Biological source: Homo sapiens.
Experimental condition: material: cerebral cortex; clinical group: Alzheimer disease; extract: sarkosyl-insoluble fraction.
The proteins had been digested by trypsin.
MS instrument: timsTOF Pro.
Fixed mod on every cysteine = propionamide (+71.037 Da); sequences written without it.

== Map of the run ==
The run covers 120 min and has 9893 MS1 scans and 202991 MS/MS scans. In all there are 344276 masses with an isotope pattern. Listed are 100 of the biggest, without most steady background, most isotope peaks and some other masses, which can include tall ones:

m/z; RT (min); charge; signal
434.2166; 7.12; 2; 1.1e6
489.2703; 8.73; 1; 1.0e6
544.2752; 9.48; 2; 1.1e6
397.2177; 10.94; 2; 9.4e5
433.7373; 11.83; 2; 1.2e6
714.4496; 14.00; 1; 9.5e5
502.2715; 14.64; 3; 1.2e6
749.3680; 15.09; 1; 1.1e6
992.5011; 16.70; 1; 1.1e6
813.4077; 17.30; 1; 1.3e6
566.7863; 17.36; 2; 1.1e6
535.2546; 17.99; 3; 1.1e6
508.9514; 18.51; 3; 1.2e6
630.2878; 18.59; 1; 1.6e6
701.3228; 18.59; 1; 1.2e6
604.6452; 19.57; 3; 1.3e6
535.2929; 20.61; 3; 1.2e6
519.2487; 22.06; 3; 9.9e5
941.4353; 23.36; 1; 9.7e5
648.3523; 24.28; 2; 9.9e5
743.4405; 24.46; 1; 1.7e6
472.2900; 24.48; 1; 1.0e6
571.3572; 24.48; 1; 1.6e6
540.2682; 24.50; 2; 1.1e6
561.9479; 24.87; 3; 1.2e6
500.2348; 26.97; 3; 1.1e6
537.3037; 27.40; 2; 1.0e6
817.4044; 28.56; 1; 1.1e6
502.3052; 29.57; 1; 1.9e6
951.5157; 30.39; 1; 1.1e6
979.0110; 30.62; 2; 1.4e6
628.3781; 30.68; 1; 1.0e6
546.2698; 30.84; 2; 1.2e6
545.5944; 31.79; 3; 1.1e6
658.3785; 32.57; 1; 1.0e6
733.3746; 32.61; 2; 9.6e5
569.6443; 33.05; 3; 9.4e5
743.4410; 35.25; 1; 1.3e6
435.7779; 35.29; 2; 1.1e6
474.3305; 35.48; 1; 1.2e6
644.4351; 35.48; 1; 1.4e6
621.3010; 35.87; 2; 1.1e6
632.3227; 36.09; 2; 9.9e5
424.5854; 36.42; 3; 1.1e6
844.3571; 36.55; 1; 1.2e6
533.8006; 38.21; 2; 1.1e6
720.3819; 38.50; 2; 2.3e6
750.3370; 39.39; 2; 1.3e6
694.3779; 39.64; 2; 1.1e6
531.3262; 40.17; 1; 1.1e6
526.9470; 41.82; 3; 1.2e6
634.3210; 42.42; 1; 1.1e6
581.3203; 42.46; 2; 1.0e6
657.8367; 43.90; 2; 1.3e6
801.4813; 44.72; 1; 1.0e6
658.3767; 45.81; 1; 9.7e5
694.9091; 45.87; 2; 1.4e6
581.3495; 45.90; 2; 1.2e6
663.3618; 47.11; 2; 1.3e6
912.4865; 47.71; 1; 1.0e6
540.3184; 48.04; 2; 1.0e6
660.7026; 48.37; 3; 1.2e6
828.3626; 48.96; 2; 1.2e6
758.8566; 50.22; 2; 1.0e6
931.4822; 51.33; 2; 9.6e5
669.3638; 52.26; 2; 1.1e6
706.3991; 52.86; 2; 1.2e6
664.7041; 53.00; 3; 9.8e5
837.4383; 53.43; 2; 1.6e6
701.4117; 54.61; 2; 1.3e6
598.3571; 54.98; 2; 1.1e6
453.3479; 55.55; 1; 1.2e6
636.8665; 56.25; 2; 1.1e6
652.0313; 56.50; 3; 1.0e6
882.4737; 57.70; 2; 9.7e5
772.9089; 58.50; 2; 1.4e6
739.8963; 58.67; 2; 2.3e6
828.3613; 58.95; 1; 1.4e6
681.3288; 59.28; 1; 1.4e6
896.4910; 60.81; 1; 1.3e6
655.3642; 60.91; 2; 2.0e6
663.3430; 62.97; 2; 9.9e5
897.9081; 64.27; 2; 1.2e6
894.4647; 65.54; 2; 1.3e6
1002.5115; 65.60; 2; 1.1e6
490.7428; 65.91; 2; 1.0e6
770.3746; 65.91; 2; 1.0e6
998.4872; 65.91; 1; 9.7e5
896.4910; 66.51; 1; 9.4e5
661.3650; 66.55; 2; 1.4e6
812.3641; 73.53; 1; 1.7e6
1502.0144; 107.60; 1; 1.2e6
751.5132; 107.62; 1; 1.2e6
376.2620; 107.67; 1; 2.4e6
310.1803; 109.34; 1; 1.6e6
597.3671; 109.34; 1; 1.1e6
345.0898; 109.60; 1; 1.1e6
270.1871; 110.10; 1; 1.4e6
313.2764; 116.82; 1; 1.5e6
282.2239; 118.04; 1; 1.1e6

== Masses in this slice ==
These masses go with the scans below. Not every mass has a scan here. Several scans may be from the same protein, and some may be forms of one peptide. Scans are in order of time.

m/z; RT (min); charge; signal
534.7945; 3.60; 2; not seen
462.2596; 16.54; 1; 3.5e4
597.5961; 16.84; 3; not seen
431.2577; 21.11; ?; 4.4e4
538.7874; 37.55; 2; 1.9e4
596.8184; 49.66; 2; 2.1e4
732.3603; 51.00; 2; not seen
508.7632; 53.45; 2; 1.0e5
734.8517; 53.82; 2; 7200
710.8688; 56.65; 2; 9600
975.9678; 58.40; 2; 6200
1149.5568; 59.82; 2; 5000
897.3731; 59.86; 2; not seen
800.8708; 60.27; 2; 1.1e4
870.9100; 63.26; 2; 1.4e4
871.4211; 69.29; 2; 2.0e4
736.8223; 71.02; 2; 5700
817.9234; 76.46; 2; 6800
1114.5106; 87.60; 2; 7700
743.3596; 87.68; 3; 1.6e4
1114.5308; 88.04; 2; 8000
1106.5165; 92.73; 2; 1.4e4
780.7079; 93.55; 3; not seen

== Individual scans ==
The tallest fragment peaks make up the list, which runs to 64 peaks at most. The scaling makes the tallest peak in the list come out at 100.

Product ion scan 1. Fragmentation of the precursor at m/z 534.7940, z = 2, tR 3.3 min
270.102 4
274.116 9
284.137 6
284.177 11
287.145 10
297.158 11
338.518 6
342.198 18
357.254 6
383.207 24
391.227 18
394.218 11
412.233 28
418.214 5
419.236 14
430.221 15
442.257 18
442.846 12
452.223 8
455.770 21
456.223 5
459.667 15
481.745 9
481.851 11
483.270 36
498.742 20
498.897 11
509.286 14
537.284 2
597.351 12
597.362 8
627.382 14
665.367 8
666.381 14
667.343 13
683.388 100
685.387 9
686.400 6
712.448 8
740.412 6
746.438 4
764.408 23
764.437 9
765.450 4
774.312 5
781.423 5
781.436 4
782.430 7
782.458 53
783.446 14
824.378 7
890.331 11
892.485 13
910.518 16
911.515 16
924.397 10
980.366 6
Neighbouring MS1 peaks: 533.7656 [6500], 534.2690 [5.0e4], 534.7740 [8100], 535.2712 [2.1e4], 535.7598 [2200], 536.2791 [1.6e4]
Peak labels:
mz,ion
284.18,y2
412.23,y4
483.27,y5
683.39,y7
342.20,y7^2+
782.46,y8
910.52,y9
911.52,y9 M+1
Peptide call: SAQVSLAAGHK
Confidence in the match: 99%
Alternatives: none in contention
From: von Willebrand factor A domain-containing protein 5A (VWA5A, O00534)

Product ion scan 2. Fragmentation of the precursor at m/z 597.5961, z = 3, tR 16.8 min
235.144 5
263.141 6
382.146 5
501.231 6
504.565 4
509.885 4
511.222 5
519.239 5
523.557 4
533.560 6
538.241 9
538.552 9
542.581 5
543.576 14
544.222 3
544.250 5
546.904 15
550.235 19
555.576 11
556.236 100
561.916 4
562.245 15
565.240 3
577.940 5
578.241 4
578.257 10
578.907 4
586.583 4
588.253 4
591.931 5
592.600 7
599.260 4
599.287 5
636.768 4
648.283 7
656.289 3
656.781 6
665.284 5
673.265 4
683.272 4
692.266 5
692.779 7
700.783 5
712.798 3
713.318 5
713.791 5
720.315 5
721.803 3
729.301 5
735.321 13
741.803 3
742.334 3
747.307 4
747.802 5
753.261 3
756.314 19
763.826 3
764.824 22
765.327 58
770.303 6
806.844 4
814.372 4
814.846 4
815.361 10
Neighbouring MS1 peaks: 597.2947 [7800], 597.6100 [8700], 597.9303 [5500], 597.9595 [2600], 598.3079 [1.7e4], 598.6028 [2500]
Peak labels:
mz,ion
519.24,y4
648.28,y5
729.30,y11^2+
764.82,y12^2+
263.14,b2
636.77,b10^2+
501.23,y4-H2O
756.31,y12-NH3^2+
692.78,b11-NH3^2+
235.14,a2
Peptide call: YVAEIEKEKEENEK + an iron(III) ion in place of three protons (+52.911 Da) (site open)
Confidence in the match: 40%
Alternatives: none in contention
From: Proteasome subunit alpha type-7 (PSMA7, O14818), if the peptide is right

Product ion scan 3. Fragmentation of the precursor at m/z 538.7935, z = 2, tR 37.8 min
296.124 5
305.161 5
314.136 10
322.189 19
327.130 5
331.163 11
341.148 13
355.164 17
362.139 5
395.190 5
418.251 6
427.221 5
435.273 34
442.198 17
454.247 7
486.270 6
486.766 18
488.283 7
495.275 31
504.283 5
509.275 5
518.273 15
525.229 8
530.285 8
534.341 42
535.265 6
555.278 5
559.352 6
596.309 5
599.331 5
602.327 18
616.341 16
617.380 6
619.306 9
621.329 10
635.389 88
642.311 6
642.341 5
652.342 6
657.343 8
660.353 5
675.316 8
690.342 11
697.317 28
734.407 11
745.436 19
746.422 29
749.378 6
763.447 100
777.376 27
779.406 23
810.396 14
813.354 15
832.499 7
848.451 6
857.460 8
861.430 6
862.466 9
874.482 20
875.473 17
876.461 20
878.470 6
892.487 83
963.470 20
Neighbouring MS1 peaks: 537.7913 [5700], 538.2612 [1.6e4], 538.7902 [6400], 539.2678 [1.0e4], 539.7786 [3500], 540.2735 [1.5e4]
Peak labels:
mz,ion
322.19,y2
435.27,y3
534.34,y4
635.39,y5
763.45,y6
892.49,y7
495.28,y8^2+
314.14,b3
442.20,b4
642.31,b6
305.16,y2-NH3
418.25,y3-NH3
617.38,y5-H2O
745.44,y6-H2O
746.42,y6-NH3
874.48,y7-H2O
875.47,y7-NH3
486.27,y8-H2O^2+
486.77,y8-NH3^2+
296.12,b3-H2O
525.23,b5-H2O
355.16,internal PEQ
555.28,internal PEQTV
Peptide call: SPEQTVIFR
Confidence in the match: 99%
Alternatives: none in contention
From: von Willebrand factor A domain-containing protein 5A (VWA5A, O00534)

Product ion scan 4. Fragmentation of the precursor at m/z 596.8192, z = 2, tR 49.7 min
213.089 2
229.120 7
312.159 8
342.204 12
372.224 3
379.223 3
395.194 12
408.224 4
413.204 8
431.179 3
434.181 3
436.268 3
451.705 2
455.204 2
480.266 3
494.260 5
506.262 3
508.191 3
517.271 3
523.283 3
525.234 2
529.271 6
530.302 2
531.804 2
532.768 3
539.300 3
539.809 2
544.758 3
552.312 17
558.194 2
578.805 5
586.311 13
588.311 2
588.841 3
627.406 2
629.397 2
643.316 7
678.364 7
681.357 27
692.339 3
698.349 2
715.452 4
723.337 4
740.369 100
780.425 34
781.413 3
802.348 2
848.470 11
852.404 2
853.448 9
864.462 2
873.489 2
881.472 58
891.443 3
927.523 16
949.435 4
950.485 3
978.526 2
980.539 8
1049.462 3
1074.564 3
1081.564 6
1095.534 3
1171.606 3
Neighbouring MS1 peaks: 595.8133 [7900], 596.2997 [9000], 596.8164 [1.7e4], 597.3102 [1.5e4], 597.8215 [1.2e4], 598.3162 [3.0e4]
Peak labels:
mz,ion
552.31,y4
681.36,y5
780.43,y6
881.47,y7
980.54,y8
539.30,y9^2+
213.09,b2
312.16,b3
413.20,b4
372.22,y3-NH3
530.30,y9-H2O^2+
395.19,b4-H2O
494.26,b5-H2O
Peptide call: DPVTVEYITR
Confidence in the match: 99%
Alternatives: none in contention
From: Proteasome subunit alpha type-7 (PSMA7, O14818) (or a close relative)

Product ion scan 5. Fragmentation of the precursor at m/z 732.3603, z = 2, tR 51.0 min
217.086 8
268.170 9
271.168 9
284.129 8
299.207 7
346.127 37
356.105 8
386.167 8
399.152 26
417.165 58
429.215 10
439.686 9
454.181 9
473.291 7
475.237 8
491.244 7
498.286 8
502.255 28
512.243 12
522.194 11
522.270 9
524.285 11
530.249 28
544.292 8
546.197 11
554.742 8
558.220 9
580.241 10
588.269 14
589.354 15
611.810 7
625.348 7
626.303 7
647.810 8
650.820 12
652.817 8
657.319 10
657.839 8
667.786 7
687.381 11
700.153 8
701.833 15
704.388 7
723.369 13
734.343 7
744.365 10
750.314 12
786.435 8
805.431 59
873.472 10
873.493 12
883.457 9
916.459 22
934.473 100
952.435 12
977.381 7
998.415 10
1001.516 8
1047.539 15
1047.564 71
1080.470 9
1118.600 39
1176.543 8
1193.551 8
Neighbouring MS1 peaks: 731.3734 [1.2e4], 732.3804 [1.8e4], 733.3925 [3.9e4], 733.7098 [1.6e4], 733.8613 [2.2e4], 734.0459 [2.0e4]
Peak labels:
mz,ion
589.35,y5
704.39,y6
805.43,y7
934.47,y8
1047.56,y9
524.29,y9^2+
1118.60,y10
217.09,b2
346.13,b3
417.17,b4
530.25,b5
916.46,y8-H2O
399.15,b4-H2O
512.24,b5-H2O
502.26,a5
Peptide call: TDEAIETDDLTIK
Confidence in the match: 99%
Alternatives: none in contention
From: Proteasome subunit alpha type-7 (PSMA7, O14818)

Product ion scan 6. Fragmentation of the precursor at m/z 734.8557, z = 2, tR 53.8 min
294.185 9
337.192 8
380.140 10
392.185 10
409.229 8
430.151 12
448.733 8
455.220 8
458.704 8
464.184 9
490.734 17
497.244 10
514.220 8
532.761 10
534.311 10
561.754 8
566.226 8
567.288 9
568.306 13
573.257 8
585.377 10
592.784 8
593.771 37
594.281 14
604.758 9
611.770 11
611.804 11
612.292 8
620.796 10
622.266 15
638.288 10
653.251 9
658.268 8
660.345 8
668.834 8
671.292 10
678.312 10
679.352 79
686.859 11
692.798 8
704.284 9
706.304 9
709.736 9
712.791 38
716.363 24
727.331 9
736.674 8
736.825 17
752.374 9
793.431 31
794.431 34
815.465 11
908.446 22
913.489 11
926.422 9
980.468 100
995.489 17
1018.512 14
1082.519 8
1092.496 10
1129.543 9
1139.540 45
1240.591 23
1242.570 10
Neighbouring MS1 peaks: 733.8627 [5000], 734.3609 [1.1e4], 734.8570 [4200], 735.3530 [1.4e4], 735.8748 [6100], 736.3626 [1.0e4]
Peak labels:
mz,ion
793.43,y6
908.45,y7
995.49,y8
1082.52,y9
1139.54,y10
1240.59,y11
620.80,y11^2+
679.35,y5-NH3
532.76,y9-H2O^2+
561.75,y10-NH3^2+
612.29,y11-NH3^2+
668.83,y12-NH3^2+
658.27,b7-H2O
Peptide call: DITGSSDPYCIVK
Confidence in the match: 99%
Alternatives: none in contention
From: Ras GTPase-activating protein 4 (RASA4, O43374) (or a close relative)

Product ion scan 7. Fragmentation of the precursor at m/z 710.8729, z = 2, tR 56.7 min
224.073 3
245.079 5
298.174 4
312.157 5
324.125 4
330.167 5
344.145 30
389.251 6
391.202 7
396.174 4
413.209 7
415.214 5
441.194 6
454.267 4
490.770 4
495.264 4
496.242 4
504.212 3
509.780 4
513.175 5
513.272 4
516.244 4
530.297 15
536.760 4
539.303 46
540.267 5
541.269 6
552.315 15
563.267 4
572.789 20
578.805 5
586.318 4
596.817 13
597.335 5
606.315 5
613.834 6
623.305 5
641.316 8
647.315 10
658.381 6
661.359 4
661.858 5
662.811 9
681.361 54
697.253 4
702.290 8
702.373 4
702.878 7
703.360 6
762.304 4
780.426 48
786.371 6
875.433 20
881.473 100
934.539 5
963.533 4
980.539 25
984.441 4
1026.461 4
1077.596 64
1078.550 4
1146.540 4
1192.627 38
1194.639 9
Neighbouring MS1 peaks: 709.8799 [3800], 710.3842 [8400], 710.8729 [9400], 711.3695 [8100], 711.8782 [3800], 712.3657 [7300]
Against scan 4, the neutral mass is about 228.11 Da heavier. Shared peaks include that scan's y4, y5, y6, y7, y8 and y9^2+. Shifted by that mass: that scan's b2 to 441.19 (b4 here), b3 to 540.27 (b5 here), b4 to 641.32 (b6 here).
Peak labels:
mz,ion
389.25,y3
552.32,y4
681.36,y5
780.43,y6
881.47,y7
980.54,y8
490.77,y8^2+
1077.60,y9
539.30,y9^2+
1192.63,y10
596.82,y10^2+
344.15,b3
441.19,b4
540.27,b5
641.32,b6
530.30,y9-H2O^2+
623.31,b6-H2O
245.08,internal ED
312.16,internal DPV
330.17,internal TVE
Peptide call: VEDPVTVEYITR
Confidence in the match: 99%
Alternatives: none in contention
From: Proteasome subunit alpha type-7 (PSMA7, O14818) (or a close relative)

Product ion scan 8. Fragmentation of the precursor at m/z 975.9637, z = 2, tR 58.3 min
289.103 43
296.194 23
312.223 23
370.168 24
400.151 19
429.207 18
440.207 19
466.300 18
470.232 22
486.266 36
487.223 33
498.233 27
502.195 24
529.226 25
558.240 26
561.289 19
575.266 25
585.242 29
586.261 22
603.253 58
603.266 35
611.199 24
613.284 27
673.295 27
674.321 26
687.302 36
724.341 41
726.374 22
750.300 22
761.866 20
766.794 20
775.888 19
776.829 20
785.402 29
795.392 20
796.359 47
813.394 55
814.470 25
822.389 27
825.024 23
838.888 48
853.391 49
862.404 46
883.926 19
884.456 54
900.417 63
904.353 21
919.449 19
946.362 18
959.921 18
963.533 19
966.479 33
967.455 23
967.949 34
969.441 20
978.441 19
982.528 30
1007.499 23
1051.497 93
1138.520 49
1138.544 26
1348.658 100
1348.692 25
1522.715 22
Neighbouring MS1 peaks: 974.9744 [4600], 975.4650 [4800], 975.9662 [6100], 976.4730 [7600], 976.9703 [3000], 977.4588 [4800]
Peak labels:
mz,ion
561.29,y5
724.34,y6
853.39,y7
1051.50,y9
1138.52,y10
1348.66,y12
1522.72,y13
761.87,y13^2+
862.40,y15^2+
429.21,b4
603.25,b5
813.39,b7
900.42,b8
585.24,b5-H2O
795.39,b7-H2O
796.36,b7-NH3
967.46,precursor-NH3^2+
967.95,precursor-NH3^2+ M+1
Peptide call: VQSNCPLSPTEYLGEDK
Confidence in the match: 99%
Alternatives: none in contention
From: von Willebrand factor A domain-containing protein 5A (VWA5A, O00534)

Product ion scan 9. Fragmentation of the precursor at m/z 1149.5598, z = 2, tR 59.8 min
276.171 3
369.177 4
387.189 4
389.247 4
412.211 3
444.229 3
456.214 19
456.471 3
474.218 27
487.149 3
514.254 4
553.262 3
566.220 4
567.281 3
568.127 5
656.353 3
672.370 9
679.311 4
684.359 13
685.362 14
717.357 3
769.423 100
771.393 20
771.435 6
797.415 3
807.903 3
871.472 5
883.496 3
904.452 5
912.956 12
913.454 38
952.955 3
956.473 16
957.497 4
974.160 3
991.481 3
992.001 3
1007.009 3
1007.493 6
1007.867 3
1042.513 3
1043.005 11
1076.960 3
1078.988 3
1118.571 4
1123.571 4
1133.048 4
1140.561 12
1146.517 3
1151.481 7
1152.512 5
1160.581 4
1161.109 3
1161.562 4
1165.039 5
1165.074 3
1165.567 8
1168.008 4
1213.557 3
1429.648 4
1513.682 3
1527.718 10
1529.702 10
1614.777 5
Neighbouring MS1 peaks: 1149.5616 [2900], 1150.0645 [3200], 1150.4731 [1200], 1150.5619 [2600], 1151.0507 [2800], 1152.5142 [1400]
Peak labels:
mz,ion
276.17,y2
389.25,y3
672.37,y6
769.42,y7
1527.72,y14
1614.78,y15
912.96,y17^2+
956.47,y18^2+
1042.51,y20^2+
387.19,b4
474.22,b5
684.36,b7
771.39,b8
1213.56,b12
1529.70,b15
904.45,y17-NH3^2+
369.18,b4-H2O
456.21,b5-H2O
553.26,b6-H2O
1140.56,precursor-H2O^2+
Peptide call: DVATSPISPTEN(+0.98)NTTPPDALTR
Confidence in the match: 75%
Alternatives: DVATSPISPTENN(+0.98)TTPPDALTR, probability 20%
Localization is not certain.
From: Serine/threonine-protein kinase PAK 1 (PAK1, Q13153)

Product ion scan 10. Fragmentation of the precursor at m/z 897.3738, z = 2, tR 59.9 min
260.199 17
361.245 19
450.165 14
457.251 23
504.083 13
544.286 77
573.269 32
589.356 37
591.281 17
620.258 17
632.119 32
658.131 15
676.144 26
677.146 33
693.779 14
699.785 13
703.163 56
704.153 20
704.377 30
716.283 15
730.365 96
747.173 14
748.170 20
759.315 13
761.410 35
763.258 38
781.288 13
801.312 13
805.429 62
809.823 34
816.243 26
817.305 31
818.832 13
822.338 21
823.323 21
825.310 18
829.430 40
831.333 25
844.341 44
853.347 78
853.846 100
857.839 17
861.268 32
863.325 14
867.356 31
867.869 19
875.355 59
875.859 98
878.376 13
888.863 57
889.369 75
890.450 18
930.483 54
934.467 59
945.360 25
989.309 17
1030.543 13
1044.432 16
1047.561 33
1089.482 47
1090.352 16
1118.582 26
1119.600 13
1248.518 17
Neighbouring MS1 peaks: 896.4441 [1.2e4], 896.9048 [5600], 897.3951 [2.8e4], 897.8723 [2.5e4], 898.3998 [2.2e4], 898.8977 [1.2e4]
Against scan 5, this peptide measures about 330.03 Da heavier. The peaks in common include scan 5's y5, y6, y7, y8, y9 and y10. Moved by the same mass: that scan's b3 to 676.14 (b5 here).
Peak labels:
mz,ion
260.20,y2
361.25,y3
589.36,y5
704.38,y6
805.43,y7
934.47,y8
1047.56,y9
1118.58,y10
676.14,b5
747.17,b6
989.31,b8
1090.35,b9
1030.54,y9-NH3
699.79,y12-NH3^2+
831.33,y14-H2O^2+
658.13,b5-H2O
888.86,precursor-NH3^2+
889.37,precursor-NH3^2+ M+1
Peptide call: NYTDEAIETDDLTIK with an iron(III) ion in place of three protons (+52.911 Da) (unlocalised)
Confidence in the match: 90%
Alternatives: none in contention
From: Proteasome subunit alpha type-7 (PSMA7, O14818)

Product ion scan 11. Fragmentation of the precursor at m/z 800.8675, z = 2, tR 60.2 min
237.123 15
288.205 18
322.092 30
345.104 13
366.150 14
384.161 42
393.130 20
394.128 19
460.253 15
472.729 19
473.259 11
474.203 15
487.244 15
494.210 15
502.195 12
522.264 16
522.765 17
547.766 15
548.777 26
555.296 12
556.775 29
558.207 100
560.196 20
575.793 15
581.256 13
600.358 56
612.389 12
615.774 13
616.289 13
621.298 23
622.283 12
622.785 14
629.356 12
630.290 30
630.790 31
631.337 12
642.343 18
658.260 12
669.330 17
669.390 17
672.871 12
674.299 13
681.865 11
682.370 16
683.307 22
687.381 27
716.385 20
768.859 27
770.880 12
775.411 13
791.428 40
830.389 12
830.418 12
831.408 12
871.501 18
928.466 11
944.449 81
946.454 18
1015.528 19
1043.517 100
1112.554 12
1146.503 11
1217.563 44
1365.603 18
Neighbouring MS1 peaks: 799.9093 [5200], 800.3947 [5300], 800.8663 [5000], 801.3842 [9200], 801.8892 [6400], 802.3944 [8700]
Peak labels:
mz,ion
237.12,y2
384.16,y3
558.21,y4
600.36,b5
830.42,b7
944.45,b8
472.73,b8^2+
1043.52,b9
522.26,b9^2+
1217.56,b10
366.15,y3-H2O
494.21,y4-CH4SO
674.30,b11-NH3^2+
1015.53,a9
768.86,precursor-CH4SO^2+
345.10,internal DDN
474.20,internal CALD
522.77,b9^2+ M+1
Peptide call: KICALDDNVCM(+15.99)AF
Confidence in the match: 99%
Alternatives: none in contention
From: Proteasome subunit alpha type-7 (PSMA7, O14818)

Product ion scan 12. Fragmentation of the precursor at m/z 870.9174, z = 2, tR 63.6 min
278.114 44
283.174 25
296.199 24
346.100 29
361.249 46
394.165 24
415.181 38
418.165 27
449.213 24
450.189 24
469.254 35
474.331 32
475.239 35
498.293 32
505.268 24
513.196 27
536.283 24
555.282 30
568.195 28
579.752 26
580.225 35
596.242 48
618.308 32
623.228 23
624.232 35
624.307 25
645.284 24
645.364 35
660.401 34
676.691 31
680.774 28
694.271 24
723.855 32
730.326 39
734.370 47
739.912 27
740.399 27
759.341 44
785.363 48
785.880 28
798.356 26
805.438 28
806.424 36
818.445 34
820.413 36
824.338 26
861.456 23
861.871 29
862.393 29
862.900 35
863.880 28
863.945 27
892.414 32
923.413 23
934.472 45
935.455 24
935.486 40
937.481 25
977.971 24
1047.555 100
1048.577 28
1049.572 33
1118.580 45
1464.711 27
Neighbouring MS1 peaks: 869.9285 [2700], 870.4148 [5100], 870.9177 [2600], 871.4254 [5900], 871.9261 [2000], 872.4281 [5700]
Against scan 10, the neutral mass is about 52.91 Da lighter. Shared peaks include that scan's y3, y7, y8, y9 and y10. Shifted by that mass: scan 10's b5 to 623.23, b6 to 694.27.
Peak labels:
mz,ion
361.25,y3
474.33,y4
805.44,y7
934.47,y8
1047.56,y9
1118.58,y10
278.11,b2
623.23,b5
694.27,b6
723.86,y13-NH3^2+
862.39,precursor-NH3^2+
862.90,precursor-NH3^2+ M+1
Peptide call: NYTDEAIETDDLTIK
Confidence in the match: 99%
Alternatives: none in contention
From: Proteasome subunit alpha type-7 (PSMA7, O14818)

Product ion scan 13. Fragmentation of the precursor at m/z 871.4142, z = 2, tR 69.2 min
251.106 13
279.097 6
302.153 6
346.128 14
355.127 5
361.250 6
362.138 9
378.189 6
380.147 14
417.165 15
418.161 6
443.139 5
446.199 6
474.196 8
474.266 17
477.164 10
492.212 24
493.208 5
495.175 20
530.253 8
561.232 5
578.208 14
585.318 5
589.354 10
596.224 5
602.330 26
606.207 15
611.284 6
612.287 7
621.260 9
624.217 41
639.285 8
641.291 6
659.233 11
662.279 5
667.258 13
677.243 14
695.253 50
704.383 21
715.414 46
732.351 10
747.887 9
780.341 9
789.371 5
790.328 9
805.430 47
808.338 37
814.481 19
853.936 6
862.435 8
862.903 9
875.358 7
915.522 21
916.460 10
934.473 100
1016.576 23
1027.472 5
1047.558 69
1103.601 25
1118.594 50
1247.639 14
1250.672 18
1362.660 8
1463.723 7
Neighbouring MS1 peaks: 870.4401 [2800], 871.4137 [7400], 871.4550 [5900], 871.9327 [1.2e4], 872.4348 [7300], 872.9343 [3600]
Relative to scan 12, this peptide measures about 0.99 Da heavier. Recurring here: scan 12's y3, y7, y8, y9 and y10. Shifted by that mass: scan 12's b5 to 624.22, b6 to 695.25.
Peak labels:
mz,ion
361.25,y3
589.35,y5
704.38,y6
805.43,y7
934.47,y8
1047.56,y9
1118.59,y10
1247.64,y11
1362.66,y12
1463.72,y13
732.35,y13^2+
279.10,b2
380.15,b3
495.18,b4
624.22,b5
695.25,b6
808.34,b7
916.46,y8-H2O
362.14,b3-H2O
477.16,b4-H2O
606.21,b5-H2O
677.24,b6-H2O
790.33,b7-H2O
251.11,a2
596.22,a5
667.26,a6
780.34,a7
862.90,precursor-NH3^2+
417.17,internal TDEA
Peptide call: N(+0.98)YTDEAIETDDLTIK
Confidence in the match: 99%
Alternatives: none in contention
From: Proteasome subunit alpha type-7 (PSMA7, O14818)

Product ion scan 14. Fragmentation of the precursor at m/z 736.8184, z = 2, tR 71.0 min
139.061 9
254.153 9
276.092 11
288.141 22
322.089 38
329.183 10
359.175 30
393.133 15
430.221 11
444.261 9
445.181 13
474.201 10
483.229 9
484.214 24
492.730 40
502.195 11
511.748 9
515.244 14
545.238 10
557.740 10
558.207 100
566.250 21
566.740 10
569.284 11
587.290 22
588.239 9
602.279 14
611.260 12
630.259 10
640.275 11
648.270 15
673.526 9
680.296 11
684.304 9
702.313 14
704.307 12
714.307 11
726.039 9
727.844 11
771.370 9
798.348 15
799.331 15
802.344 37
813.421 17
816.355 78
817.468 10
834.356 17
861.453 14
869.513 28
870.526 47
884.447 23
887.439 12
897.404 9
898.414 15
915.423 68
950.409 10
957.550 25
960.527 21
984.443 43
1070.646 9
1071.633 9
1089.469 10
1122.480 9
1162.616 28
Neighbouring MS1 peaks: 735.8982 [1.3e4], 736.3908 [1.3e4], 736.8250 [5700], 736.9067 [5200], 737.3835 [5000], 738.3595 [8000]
Compared with scan 11, the neutral mass is about 128.10 Da lighter. Shared peaks include that scan's y4. Moved by the same mass: scan 11's b7 to 702.31 (b6 here), b8 to 816.36 (b7 here), b9 to 915.42 (b8 here), b10 to 1089.47 (b9 here).
Peak labels:
mz,ion
558.21,y4
288.14,b2
359.18,b3
587.29,b5
702.31,b6
816.36,b7
915.42,b8
1089.47,b9
569.28,b5-H2O
684.30,b6-H2O
798.35,b7-H2O
799.33,b7-NH3
897.40,b8-H2O
474.20,internal CALD
Peptide call: ICALDDNVCM(+15.99)AF
Confidence in the match: 99%
Alternatives: none in contention
From: Proteasome subunit alpha type-7 (PSMA7, O14818)

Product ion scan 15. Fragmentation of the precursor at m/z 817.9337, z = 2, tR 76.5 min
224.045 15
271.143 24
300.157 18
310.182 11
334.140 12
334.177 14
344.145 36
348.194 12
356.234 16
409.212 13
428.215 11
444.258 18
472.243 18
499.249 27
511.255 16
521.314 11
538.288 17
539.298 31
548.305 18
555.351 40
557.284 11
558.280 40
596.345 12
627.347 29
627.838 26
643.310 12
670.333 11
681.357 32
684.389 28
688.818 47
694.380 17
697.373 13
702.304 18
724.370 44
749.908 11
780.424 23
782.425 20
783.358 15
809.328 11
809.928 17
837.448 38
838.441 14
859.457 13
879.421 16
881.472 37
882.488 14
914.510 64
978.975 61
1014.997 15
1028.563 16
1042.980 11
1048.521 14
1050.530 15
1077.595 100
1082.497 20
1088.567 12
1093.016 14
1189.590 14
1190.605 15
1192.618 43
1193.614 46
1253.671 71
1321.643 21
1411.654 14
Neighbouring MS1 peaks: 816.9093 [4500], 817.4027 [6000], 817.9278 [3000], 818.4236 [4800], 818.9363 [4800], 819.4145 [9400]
Against scan 7, this peptide measures about 214.12 Da heavier. Recurring here: that scan's y5, y6, y7, y9, y9^2+ and y10. Shifted by that mass: scan 7's b3 to 558.28 (b5 here).
Peak labels:
mz,ion
681.36,y5
780.42,y6
881.47,y7
1077.60,y9
539.30,y9^2+
1192.62,y10
558.28,b5
344.15,internal VED
1193.61,y10 M+1
Peptide call: LTVEDPVTVEYITR
Confidence in the match: 90%
Alternatives: none in contention
From: Proteasome subunit alpha type-7 (PSMA7, O14818) (or a close relative)

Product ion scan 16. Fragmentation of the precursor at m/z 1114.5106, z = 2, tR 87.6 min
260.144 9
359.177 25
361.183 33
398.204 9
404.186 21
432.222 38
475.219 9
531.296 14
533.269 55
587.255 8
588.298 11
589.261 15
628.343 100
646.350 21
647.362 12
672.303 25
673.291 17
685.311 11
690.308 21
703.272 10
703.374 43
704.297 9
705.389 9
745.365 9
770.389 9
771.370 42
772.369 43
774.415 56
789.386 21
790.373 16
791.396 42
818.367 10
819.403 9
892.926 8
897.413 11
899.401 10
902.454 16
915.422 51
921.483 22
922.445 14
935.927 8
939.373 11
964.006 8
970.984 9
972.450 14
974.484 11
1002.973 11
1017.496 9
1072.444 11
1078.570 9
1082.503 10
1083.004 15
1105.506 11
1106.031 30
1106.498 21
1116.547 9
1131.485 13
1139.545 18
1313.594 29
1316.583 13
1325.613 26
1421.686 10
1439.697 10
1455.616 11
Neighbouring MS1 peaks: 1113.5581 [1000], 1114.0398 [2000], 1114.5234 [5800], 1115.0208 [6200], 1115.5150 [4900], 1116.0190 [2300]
Relative to scan 14, this peptide measures about 755.38 Da heavier. Recurring here: that scan's b3 and b8. Moved by the same mass: that scan's y4 to 1313.59 (y12 here).
Peak labels:
mz,ion
361.18,y3
432.22,y4
533.27,y5
646.35,y6
703.37,y7
774.42,y8
921.48,y9
1139.55,y11
1313.59,y12
359.18,b3
915.42,b8
628.34,y6-H2O
897.41,b8-H2O
1072.44,b9-NH3
260.14,a2
1105.51,precursor-H2O^2+
Peptide call: ICALDDNVCM(+15.99)AFAGLTADAR
Confidence in the match: 99%
Alternatives: none in contention
From: Proteasome subunit alpha type-7 (PSMA7, O14818)

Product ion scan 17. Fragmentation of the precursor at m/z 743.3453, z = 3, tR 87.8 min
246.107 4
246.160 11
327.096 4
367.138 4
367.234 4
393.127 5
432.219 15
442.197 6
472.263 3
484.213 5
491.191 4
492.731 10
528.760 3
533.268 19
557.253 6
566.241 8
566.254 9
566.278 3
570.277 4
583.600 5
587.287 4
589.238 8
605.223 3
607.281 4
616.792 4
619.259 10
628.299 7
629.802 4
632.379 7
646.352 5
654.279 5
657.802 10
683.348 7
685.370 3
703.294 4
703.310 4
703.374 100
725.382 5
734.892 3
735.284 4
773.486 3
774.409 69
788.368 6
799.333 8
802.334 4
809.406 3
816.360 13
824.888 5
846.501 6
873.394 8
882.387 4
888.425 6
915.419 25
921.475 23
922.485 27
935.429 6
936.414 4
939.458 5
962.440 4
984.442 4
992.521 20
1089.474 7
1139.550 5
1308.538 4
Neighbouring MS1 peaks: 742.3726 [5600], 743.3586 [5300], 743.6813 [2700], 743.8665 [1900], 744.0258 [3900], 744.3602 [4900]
Same neutral mass as scan 16, at another charge and at about the same time. Recurring here: that scan's b8, y4, y5, y6, y7, y8, y9 and y11.
Peak labels:
mz,ion
246.16,y2
432.22,y4
533.27,y5
646.35,y6
703.37,y7
774.41,y8
921.48,y9
992.52,y10
1139.55,y11
570.28,y11^2+
935.43,y17^2+
472.26,b4
587.29,b5
816.36,b7
915.42,b8
1089.47,b9
685.37,y7-H2O
962.44,y18-NH3^2+
799.33,b7-NH3
393.13,internal CM(+15.99)A
Peptide call: ICALDDNVCM(+15.99)AFAGLTADAR
Confidence in the match: 99%
Alternatives: none in contention
From: Proteasome subunit alpha type-7 (PSMA7, O14818)

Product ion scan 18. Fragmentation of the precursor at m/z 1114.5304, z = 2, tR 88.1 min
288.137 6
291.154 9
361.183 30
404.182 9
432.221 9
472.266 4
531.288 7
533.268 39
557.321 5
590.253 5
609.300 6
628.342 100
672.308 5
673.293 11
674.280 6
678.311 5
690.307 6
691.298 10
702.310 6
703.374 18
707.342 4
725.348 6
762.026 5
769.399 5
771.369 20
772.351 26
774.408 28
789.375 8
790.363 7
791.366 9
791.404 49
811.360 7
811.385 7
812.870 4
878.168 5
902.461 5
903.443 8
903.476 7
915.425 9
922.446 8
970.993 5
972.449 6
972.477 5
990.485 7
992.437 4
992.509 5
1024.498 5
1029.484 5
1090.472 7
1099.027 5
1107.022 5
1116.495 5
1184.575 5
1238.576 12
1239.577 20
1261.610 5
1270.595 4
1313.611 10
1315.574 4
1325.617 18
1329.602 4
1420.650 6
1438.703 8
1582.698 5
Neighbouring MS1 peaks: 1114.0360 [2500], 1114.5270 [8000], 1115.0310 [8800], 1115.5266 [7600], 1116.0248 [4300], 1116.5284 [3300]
Same neutral mass as scan 17, at another charge and at about the same time. Recurring here: that scan's b4, b8, y4, y5, y7, y8 and y10.
Peak labels:
mz,ion
361.18,y3
432.22,y4
533.27,y5
703.37,y7
774.41,y8
992.51,y10
1313.61,y12
288.14,b2
472.27,b4
702.31,b6
915.43,b8
1582.70,b14
628.34,y6-H2O
903.48,y9-H2O
812.87,y15-NH3^2+
Peptide call: ICALDDNVCM(+15.99)AFAGLTADAR
Confidence in the match: 90%
Alternatives: none in contention
From: Proteasome subunit alpha type-7 (PSMA7, O14818)
Likely interfering peptide: DLYANNVLSGGTTMYPGIADR/2 at m/z 1114.53, with y5 531.29, y7 791.40, y8 922.45, b9 990.49, y13 1325.62, y14 1438.70

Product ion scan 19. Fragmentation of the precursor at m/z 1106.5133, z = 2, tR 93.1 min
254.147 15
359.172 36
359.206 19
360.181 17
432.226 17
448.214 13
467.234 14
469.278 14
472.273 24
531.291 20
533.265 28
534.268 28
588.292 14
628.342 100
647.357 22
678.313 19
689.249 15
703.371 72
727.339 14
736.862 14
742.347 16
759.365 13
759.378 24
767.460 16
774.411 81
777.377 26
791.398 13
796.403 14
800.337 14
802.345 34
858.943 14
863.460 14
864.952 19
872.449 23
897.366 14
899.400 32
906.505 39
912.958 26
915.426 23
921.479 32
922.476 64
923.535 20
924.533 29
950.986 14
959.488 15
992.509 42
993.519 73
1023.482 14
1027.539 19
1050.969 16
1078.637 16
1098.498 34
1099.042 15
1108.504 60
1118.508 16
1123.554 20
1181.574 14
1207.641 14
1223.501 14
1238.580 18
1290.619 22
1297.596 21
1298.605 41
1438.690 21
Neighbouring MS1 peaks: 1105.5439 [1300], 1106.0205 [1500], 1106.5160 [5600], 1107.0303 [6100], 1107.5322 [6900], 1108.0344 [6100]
Against scan 16, the neutral mass is about 15.99 Da lighter. Shared peaks include that scan's b3, b8, y4, y5, y7, y8 and y9. Moved by the same mass: that scan's y11 to 1123.55, y12 to 1297.60.
Peak labels:
mz,ion
432.23,y4
533.27,y5
703.37,y7
774.41,y8
921.48,y9
992.51,y10
1123.55,y11
1297.60,y12
359.17,b3
915.43,b8
628.34,y6-H2O
Peptide call: ICALDDNVCMAFAGLTADAR
Confidence in the match: 90%
Alternatives: none in contention
From: Proteasome subunit alpha type-7 (PSMA7, O14818)

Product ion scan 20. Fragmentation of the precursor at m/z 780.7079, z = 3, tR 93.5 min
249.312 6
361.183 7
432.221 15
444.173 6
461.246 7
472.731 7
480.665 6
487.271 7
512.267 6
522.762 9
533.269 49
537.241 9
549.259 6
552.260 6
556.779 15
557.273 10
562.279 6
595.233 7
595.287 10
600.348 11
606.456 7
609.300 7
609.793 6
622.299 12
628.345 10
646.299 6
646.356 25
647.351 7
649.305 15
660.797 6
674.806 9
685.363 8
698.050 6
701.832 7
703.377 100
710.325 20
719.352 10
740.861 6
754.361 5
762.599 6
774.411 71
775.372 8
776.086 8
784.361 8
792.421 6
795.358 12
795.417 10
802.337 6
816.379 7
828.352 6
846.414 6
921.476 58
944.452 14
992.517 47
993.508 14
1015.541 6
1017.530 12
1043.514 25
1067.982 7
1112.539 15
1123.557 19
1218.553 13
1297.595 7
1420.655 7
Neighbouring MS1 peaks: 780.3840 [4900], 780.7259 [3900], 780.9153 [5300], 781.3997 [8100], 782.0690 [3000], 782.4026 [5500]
Compared with scan 19, this peptide measures about 128.09 Da heavier. Shared peaks include that scan's y4, y5, y7, y8, y9, y10, y11 and y12. Moved by the same mass: that scan's b3 to 487.27 (b4 here), b8 to 1043.51 (b9 here).
Peak labels:
mz,ion
361.18,y3
432.22,y4
533.27,y5
646.36,y6
703.38,y7
774.41,y8
921.48,y9
461.25,y9^2+
992.52,y10
1123.56,y11
562.28,y11^2+
1297.60,y12
649.31,y12^2+
487.27,b4
600.35,b5
944.45,b8
472.73,b8^2+
1043.51,b9
674.81,b11^2+
710.33,b12^2+
628.35,y6-H2O
685.36,y7-H2O
444.17,internal DDNV
Peptide call: KICALDDNVCMAFAGLTADAR
Confidence in the match: 99%
Alternatives: none in contention
From: Proteasome subunit alpha type-7 (PSMA7, O14818)

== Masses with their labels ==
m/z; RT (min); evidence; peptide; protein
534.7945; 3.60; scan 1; SAQVSLAAGHK; VWA5A
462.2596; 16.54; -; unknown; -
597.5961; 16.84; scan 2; YVAEIEKEKEENEK, carrying an iron(III) ion in place of three protons (+52.911 Da) at an undetermined site (only a guess); PSMA7, if the peptide is right
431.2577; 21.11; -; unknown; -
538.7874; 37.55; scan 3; SPEQTVIFR; VWA5A
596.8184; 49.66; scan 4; DPVTVEYITR; PSMA7 (or a close relative)
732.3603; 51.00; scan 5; TDEAIETDDLTIK; PSMA7
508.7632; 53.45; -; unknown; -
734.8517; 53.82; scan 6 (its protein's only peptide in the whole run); DITGSSDPYCIVK; RASA4 (or a close relative) (rests on one peptide)
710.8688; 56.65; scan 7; VEDPVTVEYITR; PSMA7 (or a close relative)
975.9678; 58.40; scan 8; VQSNCPLSPTEYLGEDK; VWA5A
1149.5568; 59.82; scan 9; DVATSPISPTEN(+0.98)NTTPPDALTR (site uncertain); PAK1
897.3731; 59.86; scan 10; NYTDEAIETDDLTIK with an iron(III) ion in place of three protons (+52.911 Da) (unlocalised); PSMA7
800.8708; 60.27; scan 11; KICALDDNVCM(+15.99)AF; PSMA7
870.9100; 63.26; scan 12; NYTDEAIETDDLTIK; PSMA7
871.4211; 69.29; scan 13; N(+0.98)YTDEAIETDDLTIK; PSMA7
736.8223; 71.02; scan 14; ICALDDNVCM(+15.99)AF; PSMA7
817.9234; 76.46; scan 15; LTVEDPVTVEYITR; PSMA7 (or a close relative)
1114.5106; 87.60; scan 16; ICALDDNVCM(+15.99)AFAGLTADAR; PSMA7
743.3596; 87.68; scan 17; ICALDDNVCM(+15.99)AFAGLTADAR; PSMA7
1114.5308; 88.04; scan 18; ICALDDNVCM(+15.99)AFAGLTADAR; PSMA7
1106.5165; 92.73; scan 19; ICALDDNVCMAFAGLTADAR; PSMA7
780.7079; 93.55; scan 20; KICALDDNVCMAFAGLTADAR; PSMA7

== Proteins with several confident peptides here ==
- Scans 1, 3 and 8: 3 peptides of von Willebrand factor A domain-containing protein 5A (VWA5A, O00534). These scans cover residues 195-211, 213-223 and 485-493 of its 786 residues.
- Scans 4, 5, 7, 10, 11, 12, 13, 14, 15, 16, 17, 18, 19 and 20: 9 peptides of Proteasome subunit alpha type-7 (PSMA7, O14818). These scans cover residues 61-81, 96-109 and 175-189 of its 248 residues. 3 of the peptides could also come from a close relative. Scan 2 may belong here too.